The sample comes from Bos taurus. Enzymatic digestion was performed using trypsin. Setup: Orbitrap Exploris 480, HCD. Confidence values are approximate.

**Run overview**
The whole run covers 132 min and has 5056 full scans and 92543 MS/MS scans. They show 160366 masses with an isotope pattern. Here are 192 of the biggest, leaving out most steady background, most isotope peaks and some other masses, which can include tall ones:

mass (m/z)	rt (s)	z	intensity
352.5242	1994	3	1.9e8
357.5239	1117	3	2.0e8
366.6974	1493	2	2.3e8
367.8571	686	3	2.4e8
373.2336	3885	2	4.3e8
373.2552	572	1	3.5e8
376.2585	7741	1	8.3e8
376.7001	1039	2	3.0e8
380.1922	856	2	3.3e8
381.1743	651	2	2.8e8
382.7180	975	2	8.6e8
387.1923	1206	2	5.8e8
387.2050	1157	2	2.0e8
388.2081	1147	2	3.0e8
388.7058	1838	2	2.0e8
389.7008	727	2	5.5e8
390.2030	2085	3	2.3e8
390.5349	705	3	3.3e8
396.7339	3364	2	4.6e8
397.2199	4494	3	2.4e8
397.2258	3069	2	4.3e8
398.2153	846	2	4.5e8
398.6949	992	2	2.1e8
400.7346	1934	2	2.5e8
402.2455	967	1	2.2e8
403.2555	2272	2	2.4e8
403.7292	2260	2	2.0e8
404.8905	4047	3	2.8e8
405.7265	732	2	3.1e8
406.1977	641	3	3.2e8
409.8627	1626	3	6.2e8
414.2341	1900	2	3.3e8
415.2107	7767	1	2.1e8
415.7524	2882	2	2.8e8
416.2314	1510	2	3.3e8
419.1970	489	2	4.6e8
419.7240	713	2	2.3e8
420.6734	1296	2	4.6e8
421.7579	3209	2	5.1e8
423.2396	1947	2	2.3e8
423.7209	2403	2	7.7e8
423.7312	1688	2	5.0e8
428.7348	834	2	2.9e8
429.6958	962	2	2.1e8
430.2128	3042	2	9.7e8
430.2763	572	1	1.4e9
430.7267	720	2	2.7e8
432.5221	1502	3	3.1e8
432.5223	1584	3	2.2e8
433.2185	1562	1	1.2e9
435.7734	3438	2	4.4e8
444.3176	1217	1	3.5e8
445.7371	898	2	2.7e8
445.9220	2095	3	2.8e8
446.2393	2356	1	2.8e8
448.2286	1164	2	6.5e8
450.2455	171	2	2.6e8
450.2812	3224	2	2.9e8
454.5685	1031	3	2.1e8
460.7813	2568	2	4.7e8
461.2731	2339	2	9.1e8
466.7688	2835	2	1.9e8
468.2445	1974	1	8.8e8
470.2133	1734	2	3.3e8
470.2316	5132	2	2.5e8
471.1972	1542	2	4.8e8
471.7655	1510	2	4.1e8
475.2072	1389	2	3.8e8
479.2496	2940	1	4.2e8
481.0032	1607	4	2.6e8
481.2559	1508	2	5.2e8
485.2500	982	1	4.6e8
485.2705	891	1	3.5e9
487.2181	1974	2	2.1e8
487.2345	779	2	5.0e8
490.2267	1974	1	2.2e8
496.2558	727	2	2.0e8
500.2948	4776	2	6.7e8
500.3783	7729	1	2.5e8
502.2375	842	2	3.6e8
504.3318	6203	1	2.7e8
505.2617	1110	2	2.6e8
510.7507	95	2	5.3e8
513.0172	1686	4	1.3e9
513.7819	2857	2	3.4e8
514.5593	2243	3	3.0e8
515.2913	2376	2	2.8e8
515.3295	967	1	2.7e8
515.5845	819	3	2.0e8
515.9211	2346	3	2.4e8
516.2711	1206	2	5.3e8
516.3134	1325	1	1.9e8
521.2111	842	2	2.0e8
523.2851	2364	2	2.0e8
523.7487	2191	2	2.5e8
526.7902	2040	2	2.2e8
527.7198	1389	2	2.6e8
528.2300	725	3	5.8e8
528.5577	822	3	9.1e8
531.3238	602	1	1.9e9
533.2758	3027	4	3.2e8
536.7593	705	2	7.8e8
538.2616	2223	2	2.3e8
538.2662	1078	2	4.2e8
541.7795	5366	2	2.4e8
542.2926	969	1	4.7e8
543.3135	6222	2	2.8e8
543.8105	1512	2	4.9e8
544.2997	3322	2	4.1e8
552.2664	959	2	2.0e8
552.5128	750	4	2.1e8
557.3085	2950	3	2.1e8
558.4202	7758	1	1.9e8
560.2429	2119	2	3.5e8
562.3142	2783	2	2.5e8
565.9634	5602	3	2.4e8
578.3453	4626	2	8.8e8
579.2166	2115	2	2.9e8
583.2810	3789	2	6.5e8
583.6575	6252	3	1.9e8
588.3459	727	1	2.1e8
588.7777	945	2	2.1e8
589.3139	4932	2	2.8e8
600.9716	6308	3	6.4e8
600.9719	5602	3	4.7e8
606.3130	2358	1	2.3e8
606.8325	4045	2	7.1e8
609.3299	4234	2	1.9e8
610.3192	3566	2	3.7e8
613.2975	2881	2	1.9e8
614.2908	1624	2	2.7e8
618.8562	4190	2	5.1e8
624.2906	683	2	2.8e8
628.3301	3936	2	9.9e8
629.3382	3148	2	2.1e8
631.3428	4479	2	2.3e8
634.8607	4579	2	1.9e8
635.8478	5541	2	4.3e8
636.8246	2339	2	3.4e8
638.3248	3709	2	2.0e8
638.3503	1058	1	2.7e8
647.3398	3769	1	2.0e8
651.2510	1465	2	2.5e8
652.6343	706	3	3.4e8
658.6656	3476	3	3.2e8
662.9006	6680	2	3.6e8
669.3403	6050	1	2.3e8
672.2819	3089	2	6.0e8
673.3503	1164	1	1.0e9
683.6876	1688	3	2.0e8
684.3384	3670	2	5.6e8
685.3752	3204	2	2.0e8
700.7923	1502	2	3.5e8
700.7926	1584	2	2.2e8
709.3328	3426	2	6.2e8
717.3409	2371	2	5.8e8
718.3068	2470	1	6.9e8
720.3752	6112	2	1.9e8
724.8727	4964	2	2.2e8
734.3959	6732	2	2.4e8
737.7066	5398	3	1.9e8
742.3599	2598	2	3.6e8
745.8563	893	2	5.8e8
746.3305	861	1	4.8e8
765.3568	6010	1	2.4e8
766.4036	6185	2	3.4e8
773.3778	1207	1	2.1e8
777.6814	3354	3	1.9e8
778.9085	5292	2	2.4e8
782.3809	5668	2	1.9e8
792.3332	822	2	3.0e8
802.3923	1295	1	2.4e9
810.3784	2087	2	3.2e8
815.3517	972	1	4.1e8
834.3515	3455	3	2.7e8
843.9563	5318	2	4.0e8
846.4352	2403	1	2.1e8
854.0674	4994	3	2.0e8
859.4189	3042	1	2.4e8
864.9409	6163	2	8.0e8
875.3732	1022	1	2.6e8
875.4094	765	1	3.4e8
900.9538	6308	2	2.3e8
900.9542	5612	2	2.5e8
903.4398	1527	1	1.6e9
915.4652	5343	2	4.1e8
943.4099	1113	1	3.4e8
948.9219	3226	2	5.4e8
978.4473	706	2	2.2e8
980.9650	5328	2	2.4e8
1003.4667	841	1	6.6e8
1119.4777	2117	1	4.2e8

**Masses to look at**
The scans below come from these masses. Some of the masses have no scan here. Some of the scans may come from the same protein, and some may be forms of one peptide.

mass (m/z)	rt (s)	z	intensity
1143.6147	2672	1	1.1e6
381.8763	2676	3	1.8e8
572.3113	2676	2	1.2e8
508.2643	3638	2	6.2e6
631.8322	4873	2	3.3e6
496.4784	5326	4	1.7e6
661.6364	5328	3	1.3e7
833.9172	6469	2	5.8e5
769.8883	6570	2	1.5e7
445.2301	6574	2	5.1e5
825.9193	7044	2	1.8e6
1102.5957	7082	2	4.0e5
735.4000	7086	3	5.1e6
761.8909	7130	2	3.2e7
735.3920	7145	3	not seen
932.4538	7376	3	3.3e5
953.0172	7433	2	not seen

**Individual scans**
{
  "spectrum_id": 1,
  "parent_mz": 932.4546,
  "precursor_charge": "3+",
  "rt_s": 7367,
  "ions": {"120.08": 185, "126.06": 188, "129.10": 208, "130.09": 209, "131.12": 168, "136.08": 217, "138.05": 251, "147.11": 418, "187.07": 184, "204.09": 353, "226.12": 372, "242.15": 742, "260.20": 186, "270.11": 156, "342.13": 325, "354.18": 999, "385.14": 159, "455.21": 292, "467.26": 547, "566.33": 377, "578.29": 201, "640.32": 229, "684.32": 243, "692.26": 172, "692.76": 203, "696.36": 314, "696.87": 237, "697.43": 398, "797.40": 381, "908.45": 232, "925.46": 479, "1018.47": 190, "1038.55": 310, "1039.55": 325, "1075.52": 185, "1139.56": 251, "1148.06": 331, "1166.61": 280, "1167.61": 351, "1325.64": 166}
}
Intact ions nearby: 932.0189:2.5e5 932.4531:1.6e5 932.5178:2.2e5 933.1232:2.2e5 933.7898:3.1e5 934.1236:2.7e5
Peak annotations: y1 (147.11) | y21++ (1148.06) | y21-NH3++ (1139.56) | y1-NH3 (130.09) | y1-H2O (129.10) | y2 (260.20) | imm. F (120.08) | b2 (187.07) | b4-NH3 (385.14) | b3-H2O (270.11)
Top hit: DATNVGDEGGFAPNILENKEALELLK, carrying a potassium ion in place of a proton (+37.956 Da) at an undetermined site (prob. 40%)
Protein: Alpha-enolase (ENO1, Q9XSJ4), if the peptide is right

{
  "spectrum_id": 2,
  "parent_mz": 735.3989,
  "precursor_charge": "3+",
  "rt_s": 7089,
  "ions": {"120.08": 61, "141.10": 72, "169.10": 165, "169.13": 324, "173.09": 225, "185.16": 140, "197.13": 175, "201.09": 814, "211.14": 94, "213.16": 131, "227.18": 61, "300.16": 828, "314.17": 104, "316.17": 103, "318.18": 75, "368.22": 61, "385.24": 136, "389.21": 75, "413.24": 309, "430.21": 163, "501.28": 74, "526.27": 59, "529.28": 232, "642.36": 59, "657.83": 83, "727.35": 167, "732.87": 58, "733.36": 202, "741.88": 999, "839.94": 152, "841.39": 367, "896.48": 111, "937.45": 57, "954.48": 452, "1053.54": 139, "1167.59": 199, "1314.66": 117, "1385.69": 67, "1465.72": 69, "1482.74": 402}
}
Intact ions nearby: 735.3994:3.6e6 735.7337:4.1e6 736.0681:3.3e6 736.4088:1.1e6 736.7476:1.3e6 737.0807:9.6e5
Peak annotations: y15++ (741.88) | b3 (300.16) | b2 (201.09) | y10 (954.48) | y15 (1482.74) | y9 (841.39) | internal PV-CO (169.13) | b4 (413.24) | internal PAFNV (529.28) | a2 (173.09) | y15-NH3++ (733.36) | y12 (1167.59) | internal PV (197.13) | y8 (727.35) | internal PA (169.10) | internal PAFN (430.21) | y17++ (839.94) | internal VI-CO (185.16) | y11 (1053.54) | a4 (385.24) | internal VI (213.16) | y13 (1314.66) | y18++ (896.48) | internal PAF (316.17) | internal LP (211.14) | y13++ (657.83) | y4 (389.21) | y3 (318.18) | internal PA-CO (141.10) | y15-NH3 (1465.72) | y14 (1385.69) | imm. F (120.08) | internal IL (227.18) | y5 (526.27) | internal PAFNVI (642.36) | y15-H2O++ (732.87) | y10-NH3 (937.45)
Top hit: AEVILPVPAFNVINGGSHAGNK (prob. 99%)
Protein: Alpha-enolase (ENO1, Q9XSJ4)

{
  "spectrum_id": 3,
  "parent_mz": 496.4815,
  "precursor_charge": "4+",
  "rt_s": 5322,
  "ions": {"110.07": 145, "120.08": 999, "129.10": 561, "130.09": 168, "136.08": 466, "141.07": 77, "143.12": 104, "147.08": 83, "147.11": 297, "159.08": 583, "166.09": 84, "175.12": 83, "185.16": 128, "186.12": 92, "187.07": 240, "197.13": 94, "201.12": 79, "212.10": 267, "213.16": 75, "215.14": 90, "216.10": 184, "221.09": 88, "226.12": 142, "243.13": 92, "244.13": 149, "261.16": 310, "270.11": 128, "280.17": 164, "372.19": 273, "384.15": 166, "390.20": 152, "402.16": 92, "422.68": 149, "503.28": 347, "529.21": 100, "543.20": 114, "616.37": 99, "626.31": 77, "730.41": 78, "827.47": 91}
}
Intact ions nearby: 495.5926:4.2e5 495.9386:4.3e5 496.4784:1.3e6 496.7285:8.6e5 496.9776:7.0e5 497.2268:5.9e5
Peak annotations: imm. F (120.08) | a2 (159.08) | y1-H2O (129.10) | y4 (503.28) | y2 (261.16) | y1 (147.11) | y3-H2O (372.19) | internal PN (212.10) | b2 (187.07) | internal TN (216.10) | y1-NH3 (130.09) | b4-H2O (384.15) | y3 (390.20) | y2-NH3 (244.13) | b3-H2O (270.11) | y5 (616.37) | internal LE (243.13) | b4 (402.16) | y7 (827.47) | internal LE-CO (215.14) | y6 (730.41)
Top hit: DATNVGDEGGFAPNILENK + a sodium ion in place of a proton (+21.982 Da) (site open) (prob. 90%)
Protein: Alpha-enolase (ENO1, Q9XSJ4)

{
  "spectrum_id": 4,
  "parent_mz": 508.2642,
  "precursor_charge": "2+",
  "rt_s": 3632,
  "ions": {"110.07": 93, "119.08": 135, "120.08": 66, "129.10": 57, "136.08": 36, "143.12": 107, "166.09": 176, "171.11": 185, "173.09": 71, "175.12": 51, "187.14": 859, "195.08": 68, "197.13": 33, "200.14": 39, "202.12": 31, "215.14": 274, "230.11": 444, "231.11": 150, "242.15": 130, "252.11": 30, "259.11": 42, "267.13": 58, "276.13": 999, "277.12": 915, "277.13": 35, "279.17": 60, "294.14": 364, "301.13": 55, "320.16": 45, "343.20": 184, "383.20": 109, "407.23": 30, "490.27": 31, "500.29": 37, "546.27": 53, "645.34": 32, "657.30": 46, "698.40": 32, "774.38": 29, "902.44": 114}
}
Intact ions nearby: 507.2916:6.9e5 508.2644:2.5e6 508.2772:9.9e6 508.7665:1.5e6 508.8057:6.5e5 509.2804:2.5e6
Peak annotations: b2 (171.11) | b3 (242.15) | y8 (902.44) | y3 (383.20) | a2 (143.12) | imm. H (110.07) | y4 (546.27) | imm. Y (136.08) | y5 (645.34) | y6 (774.38)
Top hit: IGAEVYHNL (prob. 90%)
Protein: Alpha-enolase (ENO1, Q9XSJ4)

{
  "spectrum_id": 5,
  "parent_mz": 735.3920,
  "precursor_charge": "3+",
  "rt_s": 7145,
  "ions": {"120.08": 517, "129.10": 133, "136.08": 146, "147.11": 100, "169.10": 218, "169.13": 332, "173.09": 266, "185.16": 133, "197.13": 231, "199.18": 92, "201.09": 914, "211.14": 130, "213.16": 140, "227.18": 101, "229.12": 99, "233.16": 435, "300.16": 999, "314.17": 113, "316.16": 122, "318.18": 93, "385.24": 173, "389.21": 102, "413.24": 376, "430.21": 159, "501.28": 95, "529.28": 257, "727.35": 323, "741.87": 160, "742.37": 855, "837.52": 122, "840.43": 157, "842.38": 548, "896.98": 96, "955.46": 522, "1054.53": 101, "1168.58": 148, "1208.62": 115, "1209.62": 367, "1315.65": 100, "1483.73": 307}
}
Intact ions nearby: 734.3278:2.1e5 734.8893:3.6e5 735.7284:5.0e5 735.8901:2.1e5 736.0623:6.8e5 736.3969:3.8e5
The same precursor as scan 2. Shared peaks include scan 2's b2, b3, b4, y3, y4, y8 and y15++.
Peak annotations: b3 (300.16) | b2 (201.09) | imm. F (120.08) | b4 (413.24) | y8 (727.35) | a2 (173.09) | internal PAFNV (529.28) | a4 (385.24) | y15++ (741.87) | internal PAFN (430.21) | y1-H2O (129.10) | internal PAF (316.16) | y4 (389.21) | y1 (147.11) | y3 (318.18)
Top hit: AEVILPVPAFNVINGGSHAGNK (prob. 90%)
Protein: Alpha-enolase (ENO1, Q9XSJ4)

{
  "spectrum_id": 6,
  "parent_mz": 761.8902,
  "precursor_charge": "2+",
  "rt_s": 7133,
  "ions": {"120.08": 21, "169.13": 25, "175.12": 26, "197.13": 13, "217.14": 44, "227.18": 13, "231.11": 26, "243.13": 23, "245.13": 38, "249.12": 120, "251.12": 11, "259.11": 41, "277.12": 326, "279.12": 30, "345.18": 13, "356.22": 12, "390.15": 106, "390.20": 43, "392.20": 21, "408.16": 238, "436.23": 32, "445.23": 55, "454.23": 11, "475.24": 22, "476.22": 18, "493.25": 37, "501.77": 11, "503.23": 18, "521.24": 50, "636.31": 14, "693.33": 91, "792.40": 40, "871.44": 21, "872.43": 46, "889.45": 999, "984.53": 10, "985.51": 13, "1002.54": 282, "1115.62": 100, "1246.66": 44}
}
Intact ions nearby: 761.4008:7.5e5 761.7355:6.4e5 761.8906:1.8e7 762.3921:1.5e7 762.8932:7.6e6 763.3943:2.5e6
Peak annotations: y8 (889.45) | b2 (277.12) | y9 (1002.54) | b3 (408.16) | a2 (249.12) | b3-H2O (390.15) | y10 (1115.62) | y6 (693.33) | y8++ (445.23) | b4 (521.24) | y8-NH3 (872.43) | y11 (1246.66) | internal MI-CO (217.14) | b2-H2O (259.11) | y7 (792.40) | internal MI (245.13) | a4 (493.25) | y3 (436.23) | internal FM (279.12) | y1 (175.12) | internal PV-CO (169.13) | y8-H2O (871.44) | imm. F (120.08) | internal FMI (392.20) | b4-H2O (503.23) | y5 (636.31) | y9-NH3 (985.51) | internal IL (227.18) | internal PV (197.13) | y9++ (501.77) | internal FM-CO (251.12) | internal PVGAE (454.23) | y9-H2O (984.53)
Top hit: EFMILPVGAENFR (prob. 99%)
Protein: Alpha-enolase (ENO1, Q9XSJ4)

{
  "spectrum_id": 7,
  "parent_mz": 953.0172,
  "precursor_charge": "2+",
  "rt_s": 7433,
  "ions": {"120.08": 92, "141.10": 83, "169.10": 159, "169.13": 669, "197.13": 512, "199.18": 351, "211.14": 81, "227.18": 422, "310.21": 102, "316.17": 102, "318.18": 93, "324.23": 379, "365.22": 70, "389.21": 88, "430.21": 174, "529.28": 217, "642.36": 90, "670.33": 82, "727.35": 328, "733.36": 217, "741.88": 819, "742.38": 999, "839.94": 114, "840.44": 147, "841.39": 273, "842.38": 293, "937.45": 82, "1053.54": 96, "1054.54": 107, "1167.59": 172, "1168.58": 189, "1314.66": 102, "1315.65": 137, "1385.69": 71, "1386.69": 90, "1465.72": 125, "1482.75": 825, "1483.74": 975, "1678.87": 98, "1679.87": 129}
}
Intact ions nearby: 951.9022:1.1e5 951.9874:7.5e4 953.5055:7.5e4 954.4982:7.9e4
Against scan 5, the neutral mass is about 299.13 Da lighter. The peaks in common include scan 5's y3, y4, y8 and y15++.
Peak annotations: y15++ M+1 (742.38) | y15 M+1 (1483.74) | y15 (1482.75) | y15++ (741.88) | internal PV-CO (169.13) | internal PV (197.13) | b2 (227.18) | b3 (324.23) | a2 (199.18) | y8 (727.35) | y9 (841.39) | internal PAFNV (529.28) | y15-NH3++ (733.36) | internal PAFN (430.21) | y12 (1167.59) | internal PA (169.10) | y17++ M+1 (840.44) | y17 M+1 (1679.87) | y15-NH3 (1465.72) | y17++ (839.94) | y11 M+1 (1054.54) | internal PAF (316.17) | internal LPV (310.21) | y13 (1314.66) | y17 (1678.87) | y11 (1053.54) | y3 (318.18) | imm. F (120.08) | internal PAFNVI (642.36) | y14 M+1 (1386.69) | y4 (389.21) | internal PA-CO (141.10) | y10-NH3 (937.45) | y7 (670.33) | internal LP (211.14) | y14 (1385.69) | internal PVPA (365.22)
Top hit: ILPVPAFNVINGGSHAGNK (prob. 99%)
Protein: Alpha-enolase (ENO1, Q9XSJ4) (or a close relative)

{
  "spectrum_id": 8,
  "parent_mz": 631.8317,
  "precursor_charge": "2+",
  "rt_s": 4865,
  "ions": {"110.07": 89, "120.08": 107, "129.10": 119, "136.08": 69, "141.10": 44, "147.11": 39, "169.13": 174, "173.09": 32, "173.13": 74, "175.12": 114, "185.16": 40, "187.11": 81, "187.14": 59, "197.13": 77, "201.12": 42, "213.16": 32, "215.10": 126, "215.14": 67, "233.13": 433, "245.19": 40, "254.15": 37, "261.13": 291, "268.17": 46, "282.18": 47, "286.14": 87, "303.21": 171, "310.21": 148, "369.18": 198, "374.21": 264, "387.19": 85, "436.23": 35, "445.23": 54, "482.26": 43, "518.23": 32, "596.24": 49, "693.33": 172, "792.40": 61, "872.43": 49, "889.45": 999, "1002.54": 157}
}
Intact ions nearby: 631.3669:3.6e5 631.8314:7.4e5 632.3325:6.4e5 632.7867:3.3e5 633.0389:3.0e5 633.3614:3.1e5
Relative to scan 6, the neutral mass is about 260.12 Da lighter. The peaks in common include scan 6's y1, y3, y6, y7, y8, y8++ and y9. Moved by the same mass: that scan's b4 to 261.13 (b2 here).
Peak annotations: y8 (889.45) | a2 (233.13) | b2 (261.13) | b3 (374.21) | y6 (693.33) | y9 (1002.54) | b3-CH4SO (310.21) | y1 (175.12) | imm. F (120.08) | b2-CH4SO (197.13) | y7 (792.40) | y8++ (445.23) | y8-NH3 (872.43) | internal PVG (254.15) | y3 (436.23)
Top hit: M[Oxidation]ILPVGAENFR (prob. 99%)
Protein: Alpha-enolase (ENO1, Q9XSJ4)

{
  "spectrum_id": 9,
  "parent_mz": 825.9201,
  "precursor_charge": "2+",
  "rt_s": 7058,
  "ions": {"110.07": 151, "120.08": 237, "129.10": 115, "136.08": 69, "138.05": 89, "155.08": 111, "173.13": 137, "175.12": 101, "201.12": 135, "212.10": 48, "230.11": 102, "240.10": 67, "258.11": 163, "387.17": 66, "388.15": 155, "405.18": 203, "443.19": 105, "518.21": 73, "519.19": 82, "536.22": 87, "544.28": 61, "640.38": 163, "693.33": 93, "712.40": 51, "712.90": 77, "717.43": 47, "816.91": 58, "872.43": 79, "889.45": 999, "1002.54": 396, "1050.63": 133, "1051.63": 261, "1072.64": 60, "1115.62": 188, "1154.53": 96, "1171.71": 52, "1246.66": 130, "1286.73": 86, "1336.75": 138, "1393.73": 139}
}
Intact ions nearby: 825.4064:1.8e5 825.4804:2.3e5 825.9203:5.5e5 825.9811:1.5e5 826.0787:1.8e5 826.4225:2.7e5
Relative to scan 6, this peptide measures about 128.06 Da heavier. Shared peaks include that scan's y1, y6, y8, y9, y10 and y11. Shifted by that mass: scan 6's b2 to 405.18 (b3 here), b3 to 536.22 (b4 here).
Peak annotations: y8 (889.45) | y9 (1002.54) | imm. F (120.08) | b3 (405.18) | y10 (1115.62) | b2 (258.11) | b3-NH3 (388.15) | y12 (1393.73) | y11 (1246.66) | a2 (230.11) | y1 (175.12) | y6 (693.33) | b4 (536.22) | b4-NH3 (519.19) | y8-NH3 (872.43) | b4-H2O (518.21) | b2-H2O (240.10) | b3-H2O (387.17) | precursor-H2O++ (816.91)
Top hit: QEFMILPVGAENFR (prob. 99%)
Protein: Alpha-enolase (ENO1, Q9XSJ4)

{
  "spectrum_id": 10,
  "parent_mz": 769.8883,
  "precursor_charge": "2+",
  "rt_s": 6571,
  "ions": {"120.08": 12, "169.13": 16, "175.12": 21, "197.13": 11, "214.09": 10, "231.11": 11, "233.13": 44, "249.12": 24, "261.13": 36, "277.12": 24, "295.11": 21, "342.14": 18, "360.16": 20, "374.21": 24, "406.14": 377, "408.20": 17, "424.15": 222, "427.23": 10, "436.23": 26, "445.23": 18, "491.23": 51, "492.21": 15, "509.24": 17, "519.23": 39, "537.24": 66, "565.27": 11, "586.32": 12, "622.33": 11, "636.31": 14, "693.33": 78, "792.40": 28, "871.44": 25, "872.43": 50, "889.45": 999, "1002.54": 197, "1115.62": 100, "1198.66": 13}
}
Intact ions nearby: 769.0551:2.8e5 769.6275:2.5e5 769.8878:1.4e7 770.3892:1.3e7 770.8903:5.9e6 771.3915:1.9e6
Relative to scan 6, the neutral mass is about 16.00 Da heavier. Recurring here: that scan's y3, y5, y6, y7, y8, y8++, y9 and y10. Shifted by that mass: that scan's b3 to 424.15, b4 to 537.24.
Peak annotations: y8 (889.45) | b3-H2O (406.14) | b3 (424.15) | y9 (1002.54) | y10 (1115.62) | y6 (693.33) | b4 (537.24) | y8-NH3 (872.43) | internal M[Oxidation]I-CO (233.13) | b4-H2O (519.23) | internal M[Oxidation]I (261.13) | y7 (792.40) | y3 (436.23) | y8-H2O (871.44) | internal M[Oxidation]IL (374.21) | b2 (277.12) | a2 (249.12) | internal FM[Oxidation] (295.11) | y1 (175.12) | b3-CH4SO (360.16) | y8++ (445.23) | internal FM[Oxidation]I (408.20) | a4 (509.24) | internal PV-CO (169.13) | y5 (636.31) | y11-CH4SO (1198.66) | imm. F (120.08) | b5-CH4SO (586.32) | internal PV (197.13) | y4 (565.27)
Top hit: EFM[Oxidation]ILPVGAENFR (prob. 99%)
Protein: Alpha-enolase (ENO1, Q9XSJ4)

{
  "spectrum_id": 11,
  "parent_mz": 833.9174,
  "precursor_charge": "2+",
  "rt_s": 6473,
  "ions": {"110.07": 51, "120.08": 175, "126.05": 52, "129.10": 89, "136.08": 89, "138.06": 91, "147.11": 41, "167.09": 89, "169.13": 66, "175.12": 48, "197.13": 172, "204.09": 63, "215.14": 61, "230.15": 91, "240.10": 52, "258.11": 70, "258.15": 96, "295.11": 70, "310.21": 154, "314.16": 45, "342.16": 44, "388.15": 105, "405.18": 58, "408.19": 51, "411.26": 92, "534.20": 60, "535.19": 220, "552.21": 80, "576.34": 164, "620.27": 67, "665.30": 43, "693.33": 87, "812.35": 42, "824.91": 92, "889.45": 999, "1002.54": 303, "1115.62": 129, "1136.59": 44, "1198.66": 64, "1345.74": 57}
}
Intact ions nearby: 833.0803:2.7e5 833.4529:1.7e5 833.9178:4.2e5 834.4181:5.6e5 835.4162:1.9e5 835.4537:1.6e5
Relative to scan 9, the neutral mass is about 15.99 Da heavier. The peaks in common include that scan's b2, b3, y1, y6, y8, y9 and y10. Shifted by that mass: scan 9's b4 to 552.21.
Peak annotations: y8 (889.45) | y9 (1002.54) | b4-NH3 (535.19) | imm. F (120.08) | internal PV (197.13) | internal LPV (310.21) | y10 (1115.62) | b3-NH3 (388.15) | precursor-H2O++ (824.91) | y6 (693.33) | b4 (552.21) | b2 (258.11) | internal FM[Oxidation] (295.11) | internal PV-CO (169.13) | y11-CH4SO (1198.66) | b4-H2O (534.20) | b3 (405.18) | b2-H2O (240.10) | internal FM[Oxidation]I (408.19) | y1 (175.12) | b5 (665.30)
Top hit: QEFM[Oxidation]ILPVGAENFR (prob. 99%)
Protein: Alpha-enolase (ENO1, Q9XSJ4)

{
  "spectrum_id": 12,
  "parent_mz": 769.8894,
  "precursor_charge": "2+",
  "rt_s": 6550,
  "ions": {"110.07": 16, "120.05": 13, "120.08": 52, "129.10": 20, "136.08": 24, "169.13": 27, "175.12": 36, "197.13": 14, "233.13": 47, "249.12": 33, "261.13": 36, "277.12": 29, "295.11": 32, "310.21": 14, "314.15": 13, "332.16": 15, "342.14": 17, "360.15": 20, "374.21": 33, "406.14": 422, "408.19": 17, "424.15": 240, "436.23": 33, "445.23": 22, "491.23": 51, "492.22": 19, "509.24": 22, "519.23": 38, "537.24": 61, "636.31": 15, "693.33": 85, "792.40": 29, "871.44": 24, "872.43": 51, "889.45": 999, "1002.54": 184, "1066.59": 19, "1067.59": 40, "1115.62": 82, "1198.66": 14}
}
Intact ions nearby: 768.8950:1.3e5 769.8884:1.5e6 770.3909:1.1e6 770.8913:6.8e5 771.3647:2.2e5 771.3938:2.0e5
The same precursor as scan 10 and at about the same time. The peaks in common include that scan's y3, y5, y6, y7, y8, y8++, y9 and y10.
Peak annotations: y8 (889.45) | b3-H2O (406.14) | b3 (424.15) | y9 (1002.54) | y6 (693.33) | y10 (1115.62) | b4 (537.24) | imm. F (120.08) | y8-NH3 (872.43) | internal M[Oxidation]I-CO (233.13) | b4-H2O (519.23) | y1 (175.12) | internal M[Oxidation]I (261.13) | a2 (249.12) | y3 (436.23) | internal M[Oxidation]IL (374.21) | internal FM[Oxidation] (295.11) | b2 (277.12) | y7 (792.40) | internal PV-CO (169.13) | y8-H2O (871.44) | a4 (509.24) | y8++ (445.23) | b3-CH4SO (360.15) | internal FM[Oxidation]I (408.19) | y5 (636.31) | y11-CH4SO (1198.66) | internal PV (197.13) | internal LPV (310.21)
Top hit: EFM[Oxidation]ILPVGAENFR (prob. 99%)
Protein: Alpha-enolase (ENO1, Q9XSJ4)

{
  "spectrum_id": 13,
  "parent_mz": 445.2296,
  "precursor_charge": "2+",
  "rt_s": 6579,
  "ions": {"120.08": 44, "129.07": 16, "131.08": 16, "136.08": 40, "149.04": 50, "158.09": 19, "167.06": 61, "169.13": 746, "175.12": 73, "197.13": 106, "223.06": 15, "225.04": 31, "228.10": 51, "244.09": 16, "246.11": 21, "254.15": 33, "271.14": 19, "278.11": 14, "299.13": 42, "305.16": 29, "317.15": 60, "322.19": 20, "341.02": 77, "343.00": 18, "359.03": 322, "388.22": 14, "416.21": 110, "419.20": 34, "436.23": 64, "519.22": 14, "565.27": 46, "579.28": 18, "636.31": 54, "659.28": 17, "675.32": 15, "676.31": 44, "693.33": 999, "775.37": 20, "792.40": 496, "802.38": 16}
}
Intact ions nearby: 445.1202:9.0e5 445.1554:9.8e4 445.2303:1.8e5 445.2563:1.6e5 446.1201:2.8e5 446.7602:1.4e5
Relative to scan 6, the neutral mass is about 633.32 Da lighter. The peaks in common include scan 6's y1, y3, y5, y6 and y7.
Peak annotations: y6 (693.33) | a2 (169.13) | y7 (792.40) | b2 (197.13) | y1 (175.12) | y3 (436.23) | y5 (636.31) | y4 (565.27) | y6-NH3 (676.31) | imm. F (120.08) | y3-NH3 (419.20) | b3 (254.15) | y2-NH3 (305.16) | y2 (322.19) | y7-NH3 (775.37) | y1-NH3 (158.09) | internal EN (244.09) | internal GA (129.07) | y6-H2O (675.32)
Top hit: PVGAENFR (prob. 99%)
Protein: Alpha-enolase (ENO1, Q9XSJ4)

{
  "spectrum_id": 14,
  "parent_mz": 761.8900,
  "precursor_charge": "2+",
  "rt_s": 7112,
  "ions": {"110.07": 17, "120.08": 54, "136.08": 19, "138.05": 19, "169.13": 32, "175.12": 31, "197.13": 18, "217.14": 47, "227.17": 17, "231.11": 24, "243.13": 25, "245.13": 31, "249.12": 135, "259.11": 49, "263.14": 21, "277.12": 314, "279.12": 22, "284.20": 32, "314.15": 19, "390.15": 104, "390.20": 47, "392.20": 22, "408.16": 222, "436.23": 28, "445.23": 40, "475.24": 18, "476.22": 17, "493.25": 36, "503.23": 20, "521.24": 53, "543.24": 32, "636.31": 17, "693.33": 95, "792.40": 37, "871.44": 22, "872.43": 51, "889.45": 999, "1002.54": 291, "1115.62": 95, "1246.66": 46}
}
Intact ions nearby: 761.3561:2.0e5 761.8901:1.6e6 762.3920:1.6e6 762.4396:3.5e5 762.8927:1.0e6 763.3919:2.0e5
Same precursor as scan 6 and at about the same time. The peaks in common include scan 6's y5, y6, y7, y8, y8++, y9, y10 and y11.
Peak annotations: y8 (889.45) | b2 (277.12) | y9 (1002.54) | b3 (408.16) | a2 (249.12) | b3-H2O (390.15) | y6 (693.33) | y10 (1115.62) | imm. F (120.08) | b4 (521.24) | y8-NH3 (872.43) | b2-H2O (259.11) | internal MI-CO (217.14) | y11 (1246.66) | y8++ (445.23) | y7 (792.40) | a4 (493.25) | internal PV-CO (169.13) | internal MI (245.13) | y1 (175.12) | y3 (436.23) | y8-H2O (871.44) | internal FMI (392.20) | internal FM (279.12) | b4-H2O (503.23) | internal PV (197.13) | internal IL (227.17) | y5 (636.31)
Top hit: EFMILPVGAENFR (prob. 99%)
Protein: Alpha-enolase (ENO1, Q9XSJ4)

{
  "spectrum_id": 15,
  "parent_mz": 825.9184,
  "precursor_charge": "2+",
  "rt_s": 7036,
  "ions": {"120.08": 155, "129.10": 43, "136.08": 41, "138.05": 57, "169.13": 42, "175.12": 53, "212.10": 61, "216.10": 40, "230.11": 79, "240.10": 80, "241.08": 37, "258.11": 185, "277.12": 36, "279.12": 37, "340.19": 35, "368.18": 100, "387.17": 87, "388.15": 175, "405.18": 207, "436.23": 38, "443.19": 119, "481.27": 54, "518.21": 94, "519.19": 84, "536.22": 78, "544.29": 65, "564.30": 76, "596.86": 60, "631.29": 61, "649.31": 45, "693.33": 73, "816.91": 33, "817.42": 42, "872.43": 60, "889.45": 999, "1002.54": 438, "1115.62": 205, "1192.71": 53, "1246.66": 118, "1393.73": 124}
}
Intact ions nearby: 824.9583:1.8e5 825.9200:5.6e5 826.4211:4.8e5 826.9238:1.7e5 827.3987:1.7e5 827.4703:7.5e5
The same precursor as scan 9 and at about the same time. Shared peaks include scan 9's b4, y1, y6, y8, y9, y10, y11 and y12.
Peak annotations: y8 (889.45) | y9 (1002.54) | b3 (405.18) | y10 (1115.62) | b2 (258.11) | b3-NH3 (388.15) | imm. F (120.08) | y12 (1393.73) | y11 (1246.66) | b4-H2O (518.21) | b3-H2O (387.17) | b4-NH3 (519.19) | b2-H2O (240.10) | a2 (230.11) | b4 (536.22) | y6 (693.33) | b5-H2O (631.29) | y8-NH3 (872.43) | y1 (175.12) | precursor-H2O++ M+1 (817.42) | y3 (436.23) | b2-NH3 (241.08) | internal FM (279.12) | internal EF (277.12) | precursor-H2O++ (816.91)
Top hit: QEFMILPVGAENFR (prob. 99%)
Protein: Alpha-enolase (ENO1, Q9XSJ4)

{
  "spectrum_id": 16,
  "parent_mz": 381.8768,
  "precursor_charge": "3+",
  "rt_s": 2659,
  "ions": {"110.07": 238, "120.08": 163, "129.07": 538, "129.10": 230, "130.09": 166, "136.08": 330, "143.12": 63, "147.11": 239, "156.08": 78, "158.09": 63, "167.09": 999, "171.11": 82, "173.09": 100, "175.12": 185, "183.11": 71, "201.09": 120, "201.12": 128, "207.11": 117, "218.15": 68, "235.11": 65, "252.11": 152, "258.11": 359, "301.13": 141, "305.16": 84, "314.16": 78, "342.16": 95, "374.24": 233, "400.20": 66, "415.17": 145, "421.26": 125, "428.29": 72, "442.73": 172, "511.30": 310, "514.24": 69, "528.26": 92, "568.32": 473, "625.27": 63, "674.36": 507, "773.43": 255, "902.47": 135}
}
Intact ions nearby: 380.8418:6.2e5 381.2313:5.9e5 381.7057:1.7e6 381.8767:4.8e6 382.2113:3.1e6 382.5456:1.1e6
Against scan 4, this peptide measures about 128.09 Da heavier. Shared peaks include scan 4's b2. Shifted by that mass: that scan's y3 to 511.30 (y4 here), y4 to 674.36 (y5 here), y5 to 773.43 (y6 here), y6 to 902.47 (y7 here).
Peak annotations: y5 (674.36) | internal GAE (258.11) | imm. Y (136.08) | y4 (511.30) | y6 (773.43) | y1 (147.11) | imm. H (110.07) | y3 (374.24) | y1-H2O (129.10) | y7-H2O++ (442.73) | y1-NH3 (130.09) | internal YHN (415.17) | y7 (902.47) | internal YHNL (528.26) | b2 (171.11) | internal VYHN (514.24) | internal VYH (400.20) | a2 (143.12)
Top hit: IGAEVYHNLK (prob. 99%)
Protein: Alpha-enolase (ENO1, Q9XSJ4)

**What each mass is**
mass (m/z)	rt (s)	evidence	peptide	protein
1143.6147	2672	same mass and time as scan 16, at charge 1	IGAEVYHNLK	ENO1
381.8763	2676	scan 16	IGAEVYHNLK	ENO1
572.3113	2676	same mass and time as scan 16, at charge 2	IGAEVYHNLK	ENO1
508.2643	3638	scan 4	IGAEVYHNL	ENO1
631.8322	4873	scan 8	M[Oxidation]ILPVGAENFR	ENO1
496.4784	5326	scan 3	DATNVGDEGGFAPNILENK plus a sodium ion in place of a proton (+21.982 Da), site not determined	ENO1
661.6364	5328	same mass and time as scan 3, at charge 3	DATNVGDEGGFAPNILENK and a sodium ion in place of a proton (+21.982 Da), position not fixed by the fragments	ENO1
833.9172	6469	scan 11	QEFM[Oxidation]ILPVGAENFR	ENO1
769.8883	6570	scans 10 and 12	EFM[Oxidation]ILPVGAENFR	ENO1
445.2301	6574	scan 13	PVGAENFR	ENO1
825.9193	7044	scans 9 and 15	QEFMILPVGAENFR	ENO1
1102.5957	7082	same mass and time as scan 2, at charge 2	AEVILPVPAFNVINGGSHAGNK	ENO1
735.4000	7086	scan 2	AEVILPVPAFNVINGGSHAGNK	ENO1
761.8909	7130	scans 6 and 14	EFMILPVGAENFR	ENO1
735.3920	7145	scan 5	AEVILPVPAFNVINGGSHAGNK	ENO1
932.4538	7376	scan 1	DATNVGDEGGFAPNILENKEALELLK, carrying a potassium ion in place of a proton (+37.956 Da) at an undetermined site (only a guess)	ENO1, if the peptide is right
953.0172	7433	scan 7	ILPVPAFNVINGGSHAGNK	ENO1 (or a close relative)

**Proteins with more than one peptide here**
- Scans 2, 3, 4, 5, 6, 7, 8, 9, 10, 11, 12, 13, 14, 15 and 16: 9 peptides of Alpha-enolase (ENO1, Q9XSJ4). These scans cover residues 141-162, 166-179, 184-193 and 203-221 of its 434 residues. 1 of the peptides could also come from a close relative. Scan 1 may belong here too.